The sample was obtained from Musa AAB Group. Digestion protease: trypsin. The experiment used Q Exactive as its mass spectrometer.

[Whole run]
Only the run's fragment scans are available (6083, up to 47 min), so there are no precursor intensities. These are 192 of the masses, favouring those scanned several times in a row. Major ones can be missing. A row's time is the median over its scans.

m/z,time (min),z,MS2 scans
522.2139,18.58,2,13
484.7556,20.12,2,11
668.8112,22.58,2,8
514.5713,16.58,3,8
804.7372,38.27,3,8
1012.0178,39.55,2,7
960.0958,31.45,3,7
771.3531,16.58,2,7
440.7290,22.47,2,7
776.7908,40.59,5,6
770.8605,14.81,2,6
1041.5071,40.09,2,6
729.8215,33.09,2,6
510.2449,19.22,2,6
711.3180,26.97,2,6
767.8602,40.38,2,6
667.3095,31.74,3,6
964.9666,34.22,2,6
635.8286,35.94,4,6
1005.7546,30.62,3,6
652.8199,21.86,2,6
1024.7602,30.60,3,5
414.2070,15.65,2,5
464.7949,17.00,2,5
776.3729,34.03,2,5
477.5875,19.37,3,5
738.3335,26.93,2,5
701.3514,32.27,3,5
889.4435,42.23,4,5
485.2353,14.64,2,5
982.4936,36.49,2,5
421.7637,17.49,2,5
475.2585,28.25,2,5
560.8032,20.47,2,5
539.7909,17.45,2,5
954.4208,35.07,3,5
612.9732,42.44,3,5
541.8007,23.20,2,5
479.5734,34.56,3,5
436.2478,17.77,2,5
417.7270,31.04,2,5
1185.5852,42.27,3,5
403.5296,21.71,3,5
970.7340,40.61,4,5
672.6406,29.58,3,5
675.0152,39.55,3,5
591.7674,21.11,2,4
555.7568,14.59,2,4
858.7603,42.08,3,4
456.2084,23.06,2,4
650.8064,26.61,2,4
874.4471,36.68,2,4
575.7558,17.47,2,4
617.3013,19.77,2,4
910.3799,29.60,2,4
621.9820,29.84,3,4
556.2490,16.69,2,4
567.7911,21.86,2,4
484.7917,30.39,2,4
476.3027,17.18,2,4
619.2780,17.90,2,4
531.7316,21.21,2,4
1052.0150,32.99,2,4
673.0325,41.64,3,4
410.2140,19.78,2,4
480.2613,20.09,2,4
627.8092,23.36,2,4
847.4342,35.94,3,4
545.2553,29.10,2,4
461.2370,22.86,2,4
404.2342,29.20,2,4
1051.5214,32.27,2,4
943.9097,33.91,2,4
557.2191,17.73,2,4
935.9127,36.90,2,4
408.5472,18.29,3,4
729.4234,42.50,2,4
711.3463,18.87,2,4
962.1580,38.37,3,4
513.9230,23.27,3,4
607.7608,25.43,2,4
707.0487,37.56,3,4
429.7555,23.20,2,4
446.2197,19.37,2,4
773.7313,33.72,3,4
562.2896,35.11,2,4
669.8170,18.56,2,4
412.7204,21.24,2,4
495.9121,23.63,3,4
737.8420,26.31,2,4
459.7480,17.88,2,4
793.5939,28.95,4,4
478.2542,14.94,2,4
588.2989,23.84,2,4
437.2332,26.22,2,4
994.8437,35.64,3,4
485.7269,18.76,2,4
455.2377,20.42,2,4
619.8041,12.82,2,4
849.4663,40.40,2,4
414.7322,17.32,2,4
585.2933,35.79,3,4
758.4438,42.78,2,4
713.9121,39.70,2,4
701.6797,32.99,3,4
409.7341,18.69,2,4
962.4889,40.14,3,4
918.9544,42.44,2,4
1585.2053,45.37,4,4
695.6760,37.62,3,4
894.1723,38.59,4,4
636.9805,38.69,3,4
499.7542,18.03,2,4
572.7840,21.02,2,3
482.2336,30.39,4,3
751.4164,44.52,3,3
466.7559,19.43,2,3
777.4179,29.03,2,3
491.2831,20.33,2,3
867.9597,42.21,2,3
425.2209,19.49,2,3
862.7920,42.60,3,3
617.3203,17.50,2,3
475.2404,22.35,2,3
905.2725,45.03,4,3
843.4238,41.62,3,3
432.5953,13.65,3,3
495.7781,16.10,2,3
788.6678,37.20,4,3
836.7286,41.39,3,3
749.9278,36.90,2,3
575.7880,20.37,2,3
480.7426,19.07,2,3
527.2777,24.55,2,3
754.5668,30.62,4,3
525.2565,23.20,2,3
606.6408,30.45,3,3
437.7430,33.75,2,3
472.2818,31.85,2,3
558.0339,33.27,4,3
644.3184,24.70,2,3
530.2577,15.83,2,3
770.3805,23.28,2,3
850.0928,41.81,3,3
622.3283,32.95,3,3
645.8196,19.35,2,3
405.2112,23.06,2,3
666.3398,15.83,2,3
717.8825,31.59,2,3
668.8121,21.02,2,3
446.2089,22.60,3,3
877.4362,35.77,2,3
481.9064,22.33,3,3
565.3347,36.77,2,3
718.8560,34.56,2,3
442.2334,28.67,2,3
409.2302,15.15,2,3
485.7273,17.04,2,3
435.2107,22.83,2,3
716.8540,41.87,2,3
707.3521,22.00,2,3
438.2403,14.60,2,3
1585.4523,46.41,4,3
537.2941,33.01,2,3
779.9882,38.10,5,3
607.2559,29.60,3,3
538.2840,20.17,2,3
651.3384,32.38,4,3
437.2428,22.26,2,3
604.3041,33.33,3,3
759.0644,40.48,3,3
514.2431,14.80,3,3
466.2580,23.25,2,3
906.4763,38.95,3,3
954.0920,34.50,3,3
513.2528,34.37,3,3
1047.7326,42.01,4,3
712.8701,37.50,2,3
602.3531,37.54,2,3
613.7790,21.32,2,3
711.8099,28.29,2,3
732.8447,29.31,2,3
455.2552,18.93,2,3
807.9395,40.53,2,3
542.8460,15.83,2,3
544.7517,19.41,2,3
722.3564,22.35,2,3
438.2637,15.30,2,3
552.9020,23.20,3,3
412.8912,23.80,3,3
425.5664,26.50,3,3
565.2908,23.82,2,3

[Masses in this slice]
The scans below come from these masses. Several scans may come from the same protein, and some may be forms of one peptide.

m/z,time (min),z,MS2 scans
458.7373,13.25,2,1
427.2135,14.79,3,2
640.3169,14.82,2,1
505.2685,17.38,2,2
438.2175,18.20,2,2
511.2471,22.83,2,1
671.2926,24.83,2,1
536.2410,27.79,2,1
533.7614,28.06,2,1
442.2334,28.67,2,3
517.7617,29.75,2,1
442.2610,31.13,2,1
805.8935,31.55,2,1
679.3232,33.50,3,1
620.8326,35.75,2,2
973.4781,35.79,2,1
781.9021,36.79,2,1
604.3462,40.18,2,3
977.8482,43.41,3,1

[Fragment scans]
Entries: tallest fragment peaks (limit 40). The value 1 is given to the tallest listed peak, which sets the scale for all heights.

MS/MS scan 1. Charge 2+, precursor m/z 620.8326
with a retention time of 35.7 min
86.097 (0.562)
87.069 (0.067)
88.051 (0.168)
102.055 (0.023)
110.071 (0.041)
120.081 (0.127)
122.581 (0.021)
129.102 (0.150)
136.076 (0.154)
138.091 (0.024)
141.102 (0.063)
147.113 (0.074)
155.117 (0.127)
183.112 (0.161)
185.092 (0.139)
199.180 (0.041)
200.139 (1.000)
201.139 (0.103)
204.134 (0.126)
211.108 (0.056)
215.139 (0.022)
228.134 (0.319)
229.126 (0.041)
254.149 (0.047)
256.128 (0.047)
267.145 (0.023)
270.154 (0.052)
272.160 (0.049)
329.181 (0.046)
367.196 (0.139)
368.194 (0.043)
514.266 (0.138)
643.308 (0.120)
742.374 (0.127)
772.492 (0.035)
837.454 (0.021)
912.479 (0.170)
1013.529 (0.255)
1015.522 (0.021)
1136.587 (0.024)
What it could be:
  NLTGLVEFYGK, 99%
Protein: Sucrose synthase (GSMUA_204730.1, A0A804I7E6, Musa acuminata)
Fragment assignments: 86.097 (imm(L/I)), 102.055 (imm(E)), 120.081 (imm(F)), 129.102 (y1-H2O), 136.076 (imm(Y)), 147.113 (y1), 200.139 (a2), 204.134 (y2), 211.108 (b2-NH3), 215.139 (int(LT)), 228.134 (b2), 254.149 (int(LTG-H2O)), 272.160 (int(LTG)), 329.181 (b3), 367.196 (y3), 368.194 (b4-H2O), 514.266 (y4), 643.308 (y5), 742.374 (y6), 837.454 (y7-H2O), 912.479 (y8), 1013.529 (y9)

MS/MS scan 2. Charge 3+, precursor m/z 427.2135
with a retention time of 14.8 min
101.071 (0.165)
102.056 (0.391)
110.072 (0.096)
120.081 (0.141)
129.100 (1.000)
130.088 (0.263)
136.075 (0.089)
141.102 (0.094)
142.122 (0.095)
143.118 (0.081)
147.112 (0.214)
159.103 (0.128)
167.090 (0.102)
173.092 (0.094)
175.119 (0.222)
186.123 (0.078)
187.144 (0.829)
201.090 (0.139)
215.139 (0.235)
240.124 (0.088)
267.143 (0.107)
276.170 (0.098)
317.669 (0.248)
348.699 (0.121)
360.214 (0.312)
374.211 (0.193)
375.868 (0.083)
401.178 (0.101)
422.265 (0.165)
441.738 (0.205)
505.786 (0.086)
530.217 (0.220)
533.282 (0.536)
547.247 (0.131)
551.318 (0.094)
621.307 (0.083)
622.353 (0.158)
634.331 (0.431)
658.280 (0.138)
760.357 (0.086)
What it could be:
  DREEQAEFKK, 99%
Protein: Sucrose synthase (GSMUA_204730.1, A0A804I7E6, Musa acuminata)
Fragment assignments: 101.071 (imm(Q)), 102.056 (imm(E)), 120.081 (imm(F)), 130.088 (y1-NH3), 147.112 (y1), 201.090 (b3++), 401.178 (b3), 530.217 (b4), 551.318 (y4), 622.353 (y5), 658.280 (b5)

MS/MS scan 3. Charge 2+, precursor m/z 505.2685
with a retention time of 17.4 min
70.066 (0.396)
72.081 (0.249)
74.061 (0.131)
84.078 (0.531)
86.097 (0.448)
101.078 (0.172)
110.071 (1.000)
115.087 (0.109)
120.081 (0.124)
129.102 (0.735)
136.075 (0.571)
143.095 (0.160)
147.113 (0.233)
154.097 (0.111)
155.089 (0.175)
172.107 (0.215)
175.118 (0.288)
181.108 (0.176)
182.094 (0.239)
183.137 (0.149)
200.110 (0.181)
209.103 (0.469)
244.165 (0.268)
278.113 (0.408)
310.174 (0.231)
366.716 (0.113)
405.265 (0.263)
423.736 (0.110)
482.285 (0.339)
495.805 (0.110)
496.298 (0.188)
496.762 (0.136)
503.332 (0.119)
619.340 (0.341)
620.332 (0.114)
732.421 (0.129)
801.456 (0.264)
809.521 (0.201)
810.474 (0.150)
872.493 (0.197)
What it could be:
  YNLHGHIR, 99%
Protein: Sucrose synthase (GSMUA_204730.1, A0A804I7E6, Musa acuminata)
Fragment assignments: 86.097 (imm(L/I)), 110.071 (imm(H)), 136.075 (imm(Y)), 175.118 (y1), 278.113 (b2), 310.174 (y5++), 366.716 (y6++), 423.736 (y7++), 482.285 (y4), 619.340 (y5), 732.421 (y6)

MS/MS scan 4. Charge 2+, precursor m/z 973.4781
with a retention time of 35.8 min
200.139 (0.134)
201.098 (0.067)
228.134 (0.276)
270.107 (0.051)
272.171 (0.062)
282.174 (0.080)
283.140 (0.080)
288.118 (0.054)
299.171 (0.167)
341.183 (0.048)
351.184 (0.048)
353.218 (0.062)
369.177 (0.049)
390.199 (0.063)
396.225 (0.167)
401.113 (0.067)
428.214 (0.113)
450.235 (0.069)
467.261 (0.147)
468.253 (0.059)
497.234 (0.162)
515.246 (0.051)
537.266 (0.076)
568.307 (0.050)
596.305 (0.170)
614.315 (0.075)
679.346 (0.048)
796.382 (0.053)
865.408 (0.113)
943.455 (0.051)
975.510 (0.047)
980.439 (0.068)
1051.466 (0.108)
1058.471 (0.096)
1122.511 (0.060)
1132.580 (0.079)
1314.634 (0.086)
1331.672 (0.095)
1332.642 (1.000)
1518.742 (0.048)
What it could be:
  NLAESVPLAADGEAAFN(deam)GAK, 90%
Protein: Sucrose synthase (GSMUA_204730.1, A0A804I7E6, Musa acuminata)
Fragment assignments: 200.139 (a2), 228.134 (b2), 270.107 (int(AES-H2O)), 288.118 (int(AES)), 299.171 (b3), 353.218 (int(PLAA)), 390.199 (y4), 428.214 (b4), 497.234 (b5-H2O), 515.246 (b5), 537.266 (y5), 596.305 (b6-H2O), 614.315 (b6), 679.346 (y7), 865.408 (y9), 980.439 (y10), 1051.466 (y11), 1122.511 (y12), 1314.634 (y14-H2O), 1332.642 (y14), 1518.742 (y16)

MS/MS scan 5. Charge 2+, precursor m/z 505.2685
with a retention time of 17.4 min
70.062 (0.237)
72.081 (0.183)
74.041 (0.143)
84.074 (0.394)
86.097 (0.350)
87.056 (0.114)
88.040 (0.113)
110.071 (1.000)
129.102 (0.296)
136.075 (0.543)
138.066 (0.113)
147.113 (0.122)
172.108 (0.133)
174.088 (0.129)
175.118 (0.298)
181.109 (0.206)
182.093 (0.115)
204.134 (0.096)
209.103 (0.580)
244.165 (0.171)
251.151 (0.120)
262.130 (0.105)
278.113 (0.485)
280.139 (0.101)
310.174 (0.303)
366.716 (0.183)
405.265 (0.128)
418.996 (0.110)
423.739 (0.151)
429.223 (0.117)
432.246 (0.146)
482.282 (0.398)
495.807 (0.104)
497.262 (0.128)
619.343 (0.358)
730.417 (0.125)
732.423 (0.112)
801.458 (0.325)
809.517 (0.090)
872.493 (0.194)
Same precursor as scan 3 and at about the same time. The peaks in common include that scan's b2, y1, y4, y5, y5++, y6, y6++ and y7++.
What it could be:
  YNLHGHIR, 99%
Protein: Sucrose synthase (GSMUA_204730.1, A0A804I7E6, Musa acuminata)
Fragment assignments: 86.097 (imm(L/I)), 87.056 (imm(N)), 110.071 (imm(H)), 136.075 (imm(Y)), 175.118 (y1), 251.151 (int(LH)), 278.113 (b2), 310.174 (y5++), 366.716 (y6++), 423.739 (y7++), 482.282 (y4), 619.343 (y5), 732.423 (y6)
Probable co-eluting peptide: HAAINVAGTR, 2+, precursor 505.28. Ions: 209.103 (b2), 280.139 (b3), 730.417 (y7), 801.458 (y8), 872.493 (y9)

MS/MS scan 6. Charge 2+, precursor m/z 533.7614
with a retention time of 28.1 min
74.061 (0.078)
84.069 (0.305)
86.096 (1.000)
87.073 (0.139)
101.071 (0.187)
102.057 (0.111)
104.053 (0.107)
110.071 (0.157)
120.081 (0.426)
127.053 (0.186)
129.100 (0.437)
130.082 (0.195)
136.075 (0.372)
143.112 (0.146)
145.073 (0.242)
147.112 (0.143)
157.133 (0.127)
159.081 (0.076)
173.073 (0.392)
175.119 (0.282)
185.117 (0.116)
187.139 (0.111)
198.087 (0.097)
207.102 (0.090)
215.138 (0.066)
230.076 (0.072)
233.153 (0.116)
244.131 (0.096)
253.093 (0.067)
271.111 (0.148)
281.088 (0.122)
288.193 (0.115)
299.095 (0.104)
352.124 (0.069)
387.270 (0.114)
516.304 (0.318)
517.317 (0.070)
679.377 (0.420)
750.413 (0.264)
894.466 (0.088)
What it could be:
  GDGSAYEVLR, 99%
Protein: (wild Malaysian banana) hypothetical protein (GSMUA_342190.1, A0A804K4C7, Musa acuminata)
Fragment assignments: 86.096 (imm(L/I)), 136.075 (imm(Y)), 175.119 (y1), 230.076 (b3), 299.095 (b4-H2O), 387.270 (y3), 679.377 (y5), 750.413 (y6), 894.466 (y8)

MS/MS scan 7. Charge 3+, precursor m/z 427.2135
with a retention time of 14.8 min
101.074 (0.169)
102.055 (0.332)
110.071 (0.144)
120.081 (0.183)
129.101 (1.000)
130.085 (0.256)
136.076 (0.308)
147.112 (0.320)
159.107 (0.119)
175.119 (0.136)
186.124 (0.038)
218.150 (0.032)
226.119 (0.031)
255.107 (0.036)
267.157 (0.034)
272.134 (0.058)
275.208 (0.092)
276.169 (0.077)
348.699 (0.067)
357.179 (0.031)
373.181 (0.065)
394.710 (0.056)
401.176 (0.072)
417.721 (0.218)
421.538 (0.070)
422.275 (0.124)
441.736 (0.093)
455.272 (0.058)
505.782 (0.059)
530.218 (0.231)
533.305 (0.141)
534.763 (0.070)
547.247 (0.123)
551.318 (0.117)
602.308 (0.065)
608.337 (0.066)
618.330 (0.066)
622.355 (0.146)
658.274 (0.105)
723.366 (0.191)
The same precursor as scan 2 and at about the same time. The peaks in common include scan 2's b3, b4, b5, y1, y4 and y5.
What it could be:
  DREEQAEFKK, 99%
Protein: Sucrose synthase (GSMUA_204730.1, A0A804I7E6, Musa acuminata)
Fragment assignments: 102.055 (imm(E)), 120.081 (imm(F)), 129.101 (y1-H2O), 130.085 (y1-NH3), 147.112 (y1), 255.107 (b2-NH3), 267.157 (y4-H2O++), 272.134 (b2), 275.208 (y2), 373.181 (a3), 401.176 (b3), 421.538 (precursor-NH3+++), 422.275 (y3), 530.218 (b4), 533.305 (y4-H2O), 551.318 (y4), 622.355 (y5), 658.274 (b5)

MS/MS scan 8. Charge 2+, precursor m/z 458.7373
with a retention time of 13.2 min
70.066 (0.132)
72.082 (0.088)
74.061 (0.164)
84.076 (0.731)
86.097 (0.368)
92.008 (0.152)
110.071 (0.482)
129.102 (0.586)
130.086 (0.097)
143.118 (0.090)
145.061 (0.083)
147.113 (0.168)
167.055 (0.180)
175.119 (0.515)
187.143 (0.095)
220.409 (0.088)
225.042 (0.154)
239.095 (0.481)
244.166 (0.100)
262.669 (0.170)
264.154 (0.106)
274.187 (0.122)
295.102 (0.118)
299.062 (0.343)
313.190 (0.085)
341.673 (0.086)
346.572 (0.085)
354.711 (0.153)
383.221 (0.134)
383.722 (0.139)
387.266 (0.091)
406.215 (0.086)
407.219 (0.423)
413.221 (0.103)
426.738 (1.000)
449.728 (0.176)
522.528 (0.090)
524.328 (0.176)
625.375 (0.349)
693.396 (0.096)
What it could be:
  SGM(ox)THIVR, 99%
Protein: (wild Malaysian banana) hypothetical protein (GSMUA_122470.1, A0A804HMX1, Musa acuminata)
Fragment assignments: 72.082 (imm(V)), 74.061 (imm(T)), 86.097 (imm(L/I)), 110.071 (imm(H)), 145.061 (b2), 175.119 (y1), 262.669 (y4++), 274.187 (y2), 313.190 (y5++), 387.266 (y3), 406.215 (y7-H2O++), 426.738 (precursor-CH4SO++), 449.728 (precursor-H2O++), 524.328 (y4), 625.375 (y5)

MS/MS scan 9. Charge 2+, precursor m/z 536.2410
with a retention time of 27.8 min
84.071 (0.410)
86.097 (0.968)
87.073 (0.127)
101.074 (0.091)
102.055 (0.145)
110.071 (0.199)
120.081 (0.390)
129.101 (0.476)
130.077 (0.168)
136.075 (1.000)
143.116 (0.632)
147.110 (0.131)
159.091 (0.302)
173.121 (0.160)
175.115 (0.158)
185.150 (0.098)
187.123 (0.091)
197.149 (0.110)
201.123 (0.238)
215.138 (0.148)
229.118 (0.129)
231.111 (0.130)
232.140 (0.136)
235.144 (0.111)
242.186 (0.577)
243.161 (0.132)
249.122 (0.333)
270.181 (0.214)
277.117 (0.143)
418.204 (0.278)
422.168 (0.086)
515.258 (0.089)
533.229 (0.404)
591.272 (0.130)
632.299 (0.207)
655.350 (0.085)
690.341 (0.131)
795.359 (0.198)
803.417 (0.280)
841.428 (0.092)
What it could be:
  EFYVDGEGR, 99%
Protein: (wild Malaysian banana) hypothetical protein (GSMUA_342190.1, A0A804K4C7, Musa acuminata)
Fragment assignments: 102.055 (a1), 120.081 (imm(F)), 136.075 (imm(Y)), 232.140 (y2), 249.122 (a2), 277.117 (b2), 418.204 (y4), 422.168 (b3-H2O), 533.229 (y5), 632.299 (y6), 795.359 (y7)

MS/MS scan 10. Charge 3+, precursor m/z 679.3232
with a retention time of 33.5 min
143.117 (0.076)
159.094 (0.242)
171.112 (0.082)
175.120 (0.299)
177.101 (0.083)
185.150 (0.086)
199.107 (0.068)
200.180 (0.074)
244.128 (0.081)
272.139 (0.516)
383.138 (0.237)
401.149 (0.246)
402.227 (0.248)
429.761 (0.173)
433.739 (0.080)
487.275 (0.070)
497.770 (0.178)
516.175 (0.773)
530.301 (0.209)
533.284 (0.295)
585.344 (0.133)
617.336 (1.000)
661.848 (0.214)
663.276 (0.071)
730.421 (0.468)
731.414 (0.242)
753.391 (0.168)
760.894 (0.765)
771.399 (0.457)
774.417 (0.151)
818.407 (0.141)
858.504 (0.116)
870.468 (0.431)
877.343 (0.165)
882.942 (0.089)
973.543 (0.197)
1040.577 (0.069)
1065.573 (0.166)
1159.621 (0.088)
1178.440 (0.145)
What it could be:
  C(pyrocam)KEDPTYWDKISQGGLR, 75%
Protein: Sucrose synthase (GSMUA_204730.1, A0A804I7E6, Musa acuminata), if the peptide is right
Fragment assignments: 143.117 (int(GL-CO)), 159.094 (imm(W)), 171.112 (int(GL)), 175.120 (y1), 199.107 (int(PT)), 244.128 (int(DK)), 383.138 (b3-H2O), 401.149 (b3), 429.761 (y8++), 487.275 (y9++), 516.175 (b4), 530.301 (y5), 617.336 (y6), 661.848 (y11++), 663.276 (int(PTYWD)), 730.421 (y7), 760.894 (y13++), 818.407 (y14++), 858.504 (y8), 877.343 (b7), 882.942 (y15++), 973.543 (y9), 1159.621 (y10), 1178.440 (b9)

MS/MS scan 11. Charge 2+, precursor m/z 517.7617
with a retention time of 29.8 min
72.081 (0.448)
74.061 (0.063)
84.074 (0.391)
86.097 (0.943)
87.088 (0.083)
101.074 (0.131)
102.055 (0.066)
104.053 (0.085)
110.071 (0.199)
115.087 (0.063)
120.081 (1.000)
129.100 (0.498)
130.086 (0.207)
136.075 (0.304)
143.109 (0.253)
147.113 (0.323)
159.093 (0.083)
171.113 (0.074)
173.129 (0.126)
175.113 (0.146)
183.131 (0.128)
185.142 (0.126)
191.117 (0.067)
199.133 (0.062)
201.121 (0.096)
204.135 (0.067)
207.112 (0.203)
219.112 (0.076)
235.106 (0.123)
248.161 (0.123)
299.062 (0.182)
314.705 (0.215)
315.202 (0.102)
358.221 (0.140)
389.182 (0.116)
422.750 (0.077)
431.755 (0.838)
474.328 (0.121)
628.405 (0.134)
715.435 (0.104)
What it could be:
  SFPKDDPTK, 90%
Protein: (wild Malaysian banana) hypothetical protein (GSMUA_122470.1, A0A804HMX1, Musa acuminata)
Fragment assignments: 74.061 (imm(T)), 120.081 (imm(F)), 130.086 (y1-NH3), 147.113 (y1), 207.112 (a2), 235.106 (b2), 248.161 (y2)

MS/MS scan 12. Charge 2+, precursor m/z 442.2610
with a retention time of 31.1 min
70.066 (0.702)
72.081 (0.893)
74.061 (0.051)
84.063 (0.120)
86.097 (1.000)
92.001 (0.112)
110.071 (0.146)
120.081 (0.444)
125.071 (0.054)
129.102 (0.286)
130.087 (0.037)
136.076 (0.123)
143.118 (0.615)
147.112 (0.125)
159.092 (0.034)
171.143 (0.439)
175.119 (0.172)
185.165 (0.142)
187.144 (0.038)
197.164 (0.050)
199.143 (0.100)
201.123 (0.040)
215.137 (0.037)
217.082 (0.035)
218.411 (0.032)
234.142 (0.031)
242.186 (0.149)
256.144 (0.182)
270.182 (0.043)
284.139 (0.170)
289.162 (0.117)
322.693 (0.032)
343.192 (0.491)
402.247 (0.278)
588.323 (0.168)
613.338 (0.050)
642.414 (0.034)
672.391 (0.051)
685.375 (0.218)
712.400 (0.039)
What it could be:
  VVPWIGGR, 99%
Protein: (wild Malaysian banana) hypothetical protein (GSMUA_19340.1, A0A8D7B967, Musa acuminata)
Fragment assignments: 70.066 (imm(P)), 72.081 (imm(V)), 86.097 (imm(L/I)), 159.092 (imm(W)), 175.119 (y1), 199.143 (b2), 256.144 (int(PW-CO)), 284.139 (int(PW)), 289.162 (y3), 343.192 (y6++), 402.247 (y4), 588.323 (y5), 685.375 (y6)

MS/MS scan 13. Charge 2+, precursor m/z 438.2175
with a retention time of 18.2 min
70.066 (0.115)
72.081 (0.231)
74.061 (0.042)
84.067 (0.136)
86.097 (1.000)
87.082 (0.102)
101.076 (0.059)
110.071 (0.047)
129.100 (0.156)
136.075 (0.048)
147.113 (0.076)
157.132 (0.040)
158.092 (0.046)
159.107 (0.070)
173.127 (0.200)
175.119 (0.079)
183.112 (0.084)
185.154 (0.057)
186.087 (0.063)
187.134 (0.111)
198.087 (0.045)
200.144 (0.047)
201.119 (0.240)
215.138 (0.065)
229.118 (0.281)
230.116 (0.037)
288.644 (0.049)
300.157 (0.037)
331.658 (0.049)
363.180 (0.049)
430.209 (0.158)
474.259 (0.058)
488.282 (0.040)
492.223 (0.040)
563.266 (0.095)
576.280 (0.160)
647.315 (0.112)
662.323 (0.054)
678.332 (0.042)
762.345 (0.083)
What it could be:
  LDAPC(cam)TAK, 98%
Protein: (wild Malaysian banana) hypothetical protein (GSMUA_342190.1, A0A804K4C7, Musa acuminata)
Fragment assignments: 70.066 (imm(P)), 74.061 (imm(T)), 86.097 (imm(L/I)), 147.113 (y1), 229.118 (b2), 288.644 (y5++), 300.157 (b3), 576.280 (y5), 647.315 (y6), 762.345 (y7)

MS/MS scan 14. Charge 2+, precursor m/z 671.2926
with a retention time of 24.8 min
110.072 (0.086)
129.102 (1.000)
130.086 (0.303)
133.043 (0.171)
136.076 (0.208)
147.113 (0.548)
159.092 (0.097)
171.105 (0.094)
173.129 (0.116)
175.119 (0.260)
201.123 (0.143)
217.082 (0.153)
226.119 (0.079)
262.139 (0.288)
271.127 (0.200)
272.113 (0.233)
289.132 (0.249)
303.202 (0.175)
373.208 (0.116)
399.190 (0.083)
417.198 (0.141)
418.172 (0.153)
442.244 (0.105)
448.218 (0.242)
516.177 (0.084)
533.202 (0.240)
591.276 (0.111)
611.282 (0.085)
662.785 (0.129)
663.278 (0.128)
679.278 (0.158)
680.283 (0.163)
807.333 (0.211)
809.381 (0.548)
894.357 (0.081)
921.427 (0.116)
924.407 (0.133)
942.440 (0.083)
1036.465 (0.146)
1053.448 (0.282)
What it could be:
  C(cam)KEDPTYWDK, 99%
Protein: Sucrose synthase (GSMUA_204730.1, A0A804I7E6, Musa acuminata)
Fragment assignments: 129.102 (y1-H2O), 130.086 (y1-NH3), 133.043 (a1), 136.076 (imm(Y)), 147.113 (y1), 159.092 (imm(W)), 262.139 (y2), 289.132 (b2), 418.172 (b3), 448.218 (y3), 516.177 (b4-NH3), 533.202 (b4), 591.276 (y9++), 611.282 (y4), 663.278 (int(PTYWD)), 809.381 (y6), 894.357 (b7), 924.407 (y7), 1053.448 (y8)

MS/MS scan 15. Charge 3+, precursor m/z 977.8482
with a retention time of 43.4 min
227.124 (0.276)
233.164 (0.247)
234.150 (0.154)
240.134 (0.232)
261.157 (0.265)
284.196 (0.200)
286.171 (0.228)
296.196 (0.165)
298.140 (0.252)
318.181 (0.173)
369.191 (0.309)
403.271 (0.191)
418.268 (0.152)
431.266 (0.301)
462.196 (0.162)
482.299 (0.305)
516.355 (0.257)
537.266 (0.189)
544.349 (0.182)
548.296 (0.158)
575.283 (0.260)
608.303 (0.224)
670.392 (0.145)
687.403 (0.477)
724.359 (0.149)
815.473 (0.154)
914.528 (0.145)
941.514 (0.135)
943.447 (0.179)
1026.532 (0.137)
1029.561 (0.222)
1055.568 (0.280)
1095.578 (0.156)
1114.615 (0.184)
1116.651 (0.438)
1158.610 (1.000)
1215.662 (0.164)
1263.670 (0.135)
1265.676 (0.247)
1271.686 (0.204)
What it could be: not identified

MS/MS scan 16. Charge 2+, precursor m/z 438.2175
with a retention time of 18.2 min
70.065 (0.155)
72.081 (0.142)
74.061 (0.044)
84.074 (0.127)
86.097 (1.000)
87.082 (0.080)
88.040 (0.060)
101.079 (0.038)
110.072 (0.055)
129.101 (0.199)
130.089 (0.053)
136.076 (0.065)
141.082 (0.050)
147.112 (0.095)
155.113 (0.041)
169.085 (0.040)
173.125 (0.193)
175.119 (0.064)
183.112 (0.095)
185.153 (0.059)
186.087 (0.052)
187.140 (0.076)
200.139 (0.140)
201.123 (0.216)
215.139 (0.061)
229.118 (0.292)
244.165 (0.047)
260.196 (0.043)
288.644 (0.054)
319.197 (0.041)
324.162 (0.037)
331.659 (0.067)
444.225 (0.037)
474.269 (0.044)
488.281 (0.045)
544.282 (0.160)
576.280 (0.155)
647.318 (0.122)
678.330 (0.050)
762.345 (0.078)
Same precursor as scan 13 and at about the same time. Shared peaks include scan 13's b2, y1, y5, y5++, y6 and y7.
What it could be:
  LDAPC(cam)TAK, 99%
Protein: (wild Malaysian banana) hypothetical protein (GSMUA_342190.1, A0A804K4C7, Musa acuminata)
Fragment assignments: 70.065 (imm(P)), 74.061 (imm(T)), 86.097 (imm(L/I)), 88.040 (imm(D)), 129.101 (y1-H2O), 147.112 (y1), 200.139 (y2-H2O), 201.123 (a2), 229.118 (b2), 288.644 (y5++), 319.197 (y3), 324.162 (y6++), 576.280 (y5), 647.318 (y6), 762.345 (y7)

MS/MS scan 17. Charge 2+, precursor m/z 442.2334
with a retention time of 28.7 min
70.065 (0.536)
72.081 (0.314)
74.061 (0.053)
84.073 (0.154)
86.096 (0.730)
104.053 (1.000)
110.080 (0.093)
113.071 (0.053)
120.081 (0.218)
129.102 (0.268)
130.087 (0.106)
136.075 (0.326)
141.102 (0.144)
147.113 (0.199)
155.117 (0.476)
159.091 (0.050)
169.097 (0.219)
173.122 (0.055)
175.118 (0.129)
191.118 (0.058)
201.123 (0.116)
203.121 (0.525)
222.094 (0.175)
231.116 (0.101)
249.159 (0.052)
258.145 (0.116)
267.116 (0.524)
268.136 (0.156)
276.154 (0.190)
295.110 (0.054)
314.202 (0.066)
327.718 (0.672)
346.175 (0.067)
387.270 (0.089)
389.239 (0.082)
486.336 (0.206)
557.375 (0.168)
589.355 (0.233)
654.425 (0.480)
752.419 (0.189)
What it could be:
  MYSLIEK, 99%
Protein: Sucrose synthase (GSMUA_204730.1, A0A804I7E6, Musa acuminata)
Fragment assignments: 86.096 (imm(L/I)), 104.053 (imm(M)), 129.102 (y1-H2O), 130.087 (y1-NH3), 136.075 (imm(Y)), 147.113 (y1), 258.145 (y2-H2O), 267.116 (a2), 276.154 (y2), 295.110 (b2), 389.239 (y3), 589.355 (y5), 752.419 (y6)
Probable co-eluting peptide: VMPAVIVR, 2+, precursor 442.77. Ions: 175.118 (y1), 231.116 (b2), 387.270 (y3), 486.336 (y4), 557.375 (y5), 654.425 (y6)

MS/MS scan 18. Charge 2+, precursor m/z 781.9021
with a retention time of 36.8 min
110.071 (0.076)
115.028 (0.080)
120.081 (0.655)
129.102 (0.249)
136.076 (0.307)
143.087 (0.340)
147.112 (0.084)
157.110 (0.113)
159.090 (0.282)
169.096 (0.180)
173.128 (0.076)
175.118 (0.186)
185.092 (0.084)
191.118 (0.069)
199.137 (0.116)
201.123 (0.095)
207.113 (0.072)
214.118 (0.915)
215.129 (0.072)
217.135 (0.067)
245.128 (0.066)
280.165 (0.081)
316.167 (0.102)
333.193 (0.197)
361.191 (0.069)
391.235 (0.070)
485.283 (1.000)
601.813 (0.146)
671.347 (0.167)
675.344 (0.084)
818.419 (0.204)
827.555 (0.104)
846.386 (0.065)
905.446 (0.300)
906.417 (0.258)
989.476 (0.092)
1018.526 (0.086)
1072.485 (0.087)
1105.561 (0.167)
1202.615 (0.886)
What it could be:
  AAAFPSLSFADPNVR, 99%
Protein: (wild Malaysian banana) hypothetical protein (GSMUA_19340.1, A0A8D7B967, Musa acuminata)
Fragment assignments: 120.081 (imm(F)), 157.110 (y1-H2O), 173.128 (int(SL-CO)), 175.118 (y1), 185.092 (int(PS)), 201.123 (int(SL)), 214.118 (b3), 245.128 (int(FP)), 316.167 (int(AFP)), 333.193 (a4), 361.191 (b4), 485.283 (y4), 601.813 (y11++), 671.347 (y6), 675.344 (y12++), 818.419 (y7), 905.446 (y8), 1018.526 (y9), 1105.561 (y10), 1202.615 (y11)

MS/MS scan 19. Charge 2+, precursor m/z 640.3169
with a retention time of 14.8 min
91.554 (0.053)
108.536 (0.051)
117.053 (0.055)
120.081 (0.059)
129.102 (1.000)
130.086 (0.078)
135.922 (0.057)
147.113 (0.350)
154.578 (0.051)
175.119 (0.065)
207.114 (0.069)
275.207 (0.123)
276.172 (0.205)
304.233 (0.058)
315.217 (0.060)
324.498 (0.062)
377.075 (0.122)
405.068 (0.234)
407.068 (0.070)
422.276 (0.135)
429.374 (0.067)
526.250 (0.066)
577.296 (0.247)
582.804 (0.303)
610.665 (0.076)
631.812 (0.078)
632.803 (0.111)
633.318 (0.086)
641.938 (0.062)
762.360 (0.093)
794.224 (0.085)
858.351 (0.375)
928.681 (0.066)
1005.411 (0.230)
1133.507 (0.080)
The same neutral mass as scan 7, in a different charge state and at about the same time. Shared peaks include scan 7's y1, y2 and y3.
What it could be:
  DREEQAEFKK, 90%
Protein: Sucrose synthase (GSMUA_204730.1, A0A804I7E6, Musa acuminata)
Fragment assignments: 120.081 (imm(F)), 129.102 (y1-H2O), 130.086 (y1-NH3), 147.113 (y1), 275.207 (y2), 422.276 (y3), 582.804 (y9++), 858.351 (b7)

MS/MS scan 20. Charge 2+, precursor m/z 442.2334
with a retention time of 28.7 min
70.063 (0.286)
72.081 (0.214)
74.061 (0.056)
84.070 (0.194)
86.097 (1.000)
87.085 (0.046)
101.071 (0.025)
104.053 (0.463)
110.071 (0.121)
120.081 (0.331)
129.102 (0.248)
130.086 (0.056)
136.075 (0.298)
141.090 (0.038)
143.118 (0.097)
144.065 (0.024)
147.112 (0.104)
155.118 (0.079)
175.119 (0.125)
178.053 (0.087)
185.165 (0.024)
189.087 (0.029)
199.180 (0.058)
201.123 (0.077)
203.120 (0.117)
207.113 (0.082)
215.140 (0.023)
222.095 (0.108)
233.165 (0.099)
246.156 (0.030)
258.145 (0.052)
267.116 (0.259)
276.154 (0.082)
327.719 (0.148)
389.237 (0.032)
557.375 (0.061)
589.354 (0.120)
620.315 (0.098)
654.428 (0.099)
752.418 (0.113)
The same precursor as scan 17 and at about the same time. Recurring here: that scan's y1, y2, y3, y5 and y6.
What it could be:
  MYSLIEK, 95%
Protein: Sucrose synthase (GSMUA_204730.1, A0A804I7E6, Musa acuminata)
Fragment assignments: 86.097 (imm(L/I)), 104.053 (imm(M)), 129.102 (y1-H2O), 130.086 (y1-NH3), 136.075 (imm(Y)), 147.112 (y1), 201.123 (int(SL)), 258.145 (y2-H2O), 267.116 (a2), 276.154 (y2), 389.237 (y3), 589.354 (y5), 752.418 (y6)

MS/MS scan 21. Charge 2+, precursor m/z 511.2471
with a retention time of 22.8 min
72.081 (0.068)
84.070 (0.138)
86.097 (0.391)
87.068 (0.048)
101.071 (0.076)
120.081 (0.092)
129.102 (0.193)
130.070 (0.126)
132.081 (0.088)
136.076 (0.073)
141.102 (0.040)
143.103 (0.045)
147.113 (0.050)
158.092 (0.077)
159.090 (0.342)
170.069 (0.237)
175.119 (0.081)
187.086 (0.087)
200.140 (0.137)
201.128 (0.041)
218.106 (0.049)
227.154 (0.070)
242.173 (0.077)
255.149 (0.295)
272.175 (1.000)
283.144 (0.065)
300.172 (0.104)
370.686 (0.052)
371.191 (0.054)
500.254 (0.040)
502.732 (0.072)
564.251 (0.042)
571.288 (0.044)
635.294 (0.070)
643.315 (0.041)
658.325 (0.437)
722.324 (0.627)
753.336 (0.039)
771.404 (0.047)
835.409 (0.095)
What it could be:
  WISAQM(ox)NR, 90%
  WISSQMNR, 5%
The fragments do not clearly separate these candidates.
Protein: Sucrose synthase (GSMUA_204730.1, A0A804I7E6, Musa acuminata)
Fragment assignments (first sequence): 86.097 (imm(L/I)), 101.071 (imm(Q)), 158.092 (y1-NH3), 159.090 (imm(W)), 175.119 (y1), 272.175 (a2), 300.172 (b2), 500.254 (y4-CH4SO), 502.732 (precursor-NH3++), 564.251 (y4), 635.294 (y5), 658.325 (y6-CH4SO), 722.324 (y6), 835.409 (y7)

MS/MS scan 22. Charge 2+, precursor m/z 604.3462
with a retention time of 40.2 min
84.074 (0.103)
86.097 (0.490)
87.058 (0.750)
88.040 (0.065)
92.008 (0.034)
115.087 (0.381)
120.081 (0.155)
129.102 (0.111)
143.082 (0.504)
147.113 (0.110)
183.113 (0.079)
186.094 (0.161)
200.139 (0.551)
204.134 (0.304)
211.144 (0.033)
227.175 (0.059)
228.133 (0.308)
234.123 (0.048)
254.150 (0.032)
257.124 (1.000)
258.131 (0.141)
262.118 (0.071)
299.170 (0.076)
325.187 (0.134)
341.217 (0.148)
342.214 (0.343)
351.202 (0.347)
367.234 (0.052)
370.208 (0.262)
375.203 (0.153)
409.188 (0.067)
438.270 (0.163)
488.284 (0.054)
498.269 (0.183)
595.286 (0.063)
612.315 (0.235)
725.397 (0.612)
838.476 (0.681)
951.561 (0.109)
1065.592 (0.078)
What it could be:
  AANIILNFFGK, 99%
Protein: Sucrose synthase (GSMUA_204730.1, A0A804I7E6, Musa acuminata)
Fragment assignments: 86.097 (imm(L/I)), 115.087 (a2), 120.081 (imm(F)), 129.102 (y1-H2O), 143.082 (b2), 147.113 (y1), 200.139 (int(NI-CO)), 204.134 (y2), 227.175 (int(II)), 228.133 (int(NI)), 234.123 (int(NF-CO)), 257.124 (b3), 262.118 (int(NF)), 299.170 (int(ANI)), 341.217 (int(NII)), 342.214 (a4), 351.202 (y3), 370.208 (b4), 375.203 (int(LNF)), 409.188 (int(NFF)), 488.284 (int(ILNF)), 498.269 (y4), 595.286 (y5-NH3), 612.315 (y5), 725.397 (y6), 838.476 (y7), 951.561 (y8), 1065.592 (y9)

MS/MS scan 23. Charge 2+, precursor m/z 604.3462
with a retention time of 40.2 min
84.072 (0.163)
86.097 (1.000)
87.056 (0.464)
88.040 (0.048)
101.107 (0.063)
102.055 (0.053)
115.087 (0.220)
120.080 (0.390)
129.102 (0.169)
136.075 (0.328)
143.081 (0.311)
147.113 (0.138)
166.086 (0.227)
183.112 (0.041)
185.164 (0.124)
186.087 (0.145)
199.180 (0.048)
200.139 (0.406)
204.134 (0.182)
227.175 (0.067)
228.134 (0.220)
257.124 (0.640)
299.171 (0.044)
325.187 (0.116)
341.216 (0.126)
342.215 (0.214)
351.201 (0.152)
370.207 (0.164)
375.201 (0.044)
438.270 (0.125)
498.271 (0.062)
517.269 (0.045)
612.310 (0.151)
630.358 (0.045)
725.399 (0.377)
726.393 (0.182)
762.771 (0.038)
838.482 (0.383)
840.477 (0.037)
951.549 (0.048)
Same precursor as scan 22 and at about the same time. Shared peaks include scan 22's b4, y1, y2, y3, y4, y5, y6 and y7.
What it could be:
  AANIILNFFGK, 99%
Protein: Sucrose synthase (GSMUA_204730.1, A0A804I7E6, Musa acuminata)
Fragment assignments: 86.097 (imm(L/I)), 87.056 (imm(N)), 101.107 (imm(K)), 115.087 (a2), 120.080 (imm(F)), 129.102 (y1-H2O), 143.081 (b2), 147.113 (y1), 186.087 (int(AN)), 199.180 (int(II-CO)), 200.139 (int(NI-CO)), 204.134 (y2), 227.175 (int(II)), 228.134 (int(NI)), 257.124 (b3), 299.171 (int(ANI)), 341.216 (int(NII)), 342.215 (a4), 351.201 (y3), 370.207 (b4), 375.201 (int(LNF)), 498.271 (y4), 612.310 (y5), 725.399 (y6), 838.482 (y7)

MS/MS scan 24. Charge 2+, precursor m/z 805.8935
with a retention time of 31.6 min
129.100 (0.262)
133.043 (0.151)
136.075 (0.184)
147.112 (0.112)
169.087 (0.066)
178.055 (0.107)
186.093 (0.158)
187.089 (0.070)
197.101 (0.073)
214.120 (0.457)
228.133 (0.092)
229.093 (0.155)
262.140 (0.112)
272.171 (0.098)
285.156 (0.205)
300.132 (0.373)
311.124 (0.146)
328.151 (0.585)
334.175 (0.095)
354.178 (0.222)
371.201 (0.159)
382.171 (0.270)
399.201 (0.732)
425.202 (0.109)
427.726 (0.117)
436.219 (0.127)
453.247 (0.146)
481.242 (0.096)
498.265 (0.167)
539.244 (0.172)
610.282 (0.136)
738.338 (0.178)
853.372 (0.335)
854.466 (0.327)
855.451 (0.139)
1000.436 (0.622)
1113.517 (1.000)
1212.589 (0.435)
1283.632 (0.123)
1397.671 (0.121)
What it could be:
  VNNAVLFDQANYDK, 99%
Protein: 40S ribosomal protein S25 (GSMUA_303760.1, A0A804HWD9, Musa acuminata)
Fragment assignments: 136.075 (imm(Y)), 147.112 (y1), 214.120 (b2), 229.093 (int(NN)), 262.140 (y2), 285.156 (int(NAV)), 300.132 (int(NNA)), 371.201 (a4), 382.171 (b4-NH3), 399.201 (b4), 425.202 (y3), 481.242 (b5-NH3), 498.265 (b5), 539.244 (y4), 610.282 (y5), 738.338 (y6), 853.372 (y7), 855.451 (b8-H2O), 1000.436 (y8), 1113.517 (y9), 1212.589 (y10), 1283.632 (y11), 1397.671 (y12)

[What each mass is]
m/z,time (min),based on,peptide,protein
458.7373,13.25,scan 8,SGM(ox)THIVR,(wild Malaysian banana) hypothetical protein (A0A804HMX1)
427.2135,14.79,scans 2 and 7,DREEQAEFKK,Sucrose synthase (A0A804I7E6)
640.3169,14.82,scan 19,DREEQAEFKK,Sucrose synthase (A0A804I7E6)
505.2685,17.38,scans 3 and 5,YNLHGHIR,Sucrose synthase (A0A804I7E6)
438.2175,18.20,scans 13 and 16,LDAPC(cam)TAK,(wild Malaysian banana) hypothetical protein (A0A804K4C7)
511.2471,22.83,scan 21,WISAQM(ox)NR,Sucrose synthase (A0A804I7E6)
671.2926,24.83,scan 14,C(cam)KEDPTYWDK,Sucrose synthase (A0A804I7E6)
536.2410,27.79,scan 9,EFYVDGEGR,(wild Malaysian banana) hypothetical protein (A0A804K4C7)
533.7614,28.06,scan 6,GDGSAYEVLR,(wild Malaysian banana) hypothetical protein (A0A804K4C7)
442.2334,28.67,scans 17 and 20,MYSLIEK,Sucrose synthase (A0A804I7E6)
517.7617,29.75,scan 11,SFPKDDPTK,(wild Malaysian banana) hypothetical protein (A0A804HMX1)
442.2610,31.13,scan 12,VVPWIGGR,(wild Malaysian banana) hypothetical protein (A0A8D7B967)
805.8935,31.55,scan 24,VNNAVLFDQANYDK,40S ribosomal protein S25 (A0A804HWD9)
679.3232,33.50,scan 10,C(pyrocam)KEDPTYWDKISQGGLR (uncertain),"Sucrose synthase (A0A804I7E6), if the peptide is right"
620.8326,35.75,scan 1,NLTGLVEFYGK,Sucrose synthase (A0A804I7E6)
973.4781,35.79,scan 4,NLAESVPLAADGEAAFN(deam)GAK,Sucrose synthase (A0A804I7E6)
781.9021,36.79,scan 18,AAAFPSLSFADPNVR,(wild Malaysian banana) hypothetical protein (A0A8D7B967)
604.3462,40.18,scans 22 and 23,AANIILNFFGK,Sucrose synthase (A0A804I7E6)
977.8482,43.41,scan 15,unassigned,-

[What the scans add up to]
- Scans 1, 2, 3, 4, 5, 7, 14, 17, 19, 20, 21, 22 and 23: 8 peptides of Sucrose synthase (GSMUA_204730.1, A0A804I7E6, Musa acuminata). These scans cover residues 586-596, 619-651, 720-740 and 797-816 of its 816 residues. Scan 10 may belong here too.
- Scans 6, 9, 13 and 16: 3 peptides of (wild Malaysian banana) hypothetical protein (GSMUA_342190.1, A0A804K4C7, Musa acuminata). These scans cover residues 26-35, 50-58 and 63-70 of its 181 residues.
- Scans 8 and 11: 2 peptides of (wild Malaysian banana) hypothetical protein (GSMUA_122470.1, A0A804HMX1, Musa acuminata). These scans cover residues 31-39 and 51-58 of its 389 residues.
- Scans 12 and 18: 2 peptides of (wild Malaysian banana) hypothetical protein (GSMUA_19340.1, A0A8D7B967, Musa acuminata). These scans cover residues 111-125 and 875-882 of its 1096 residues.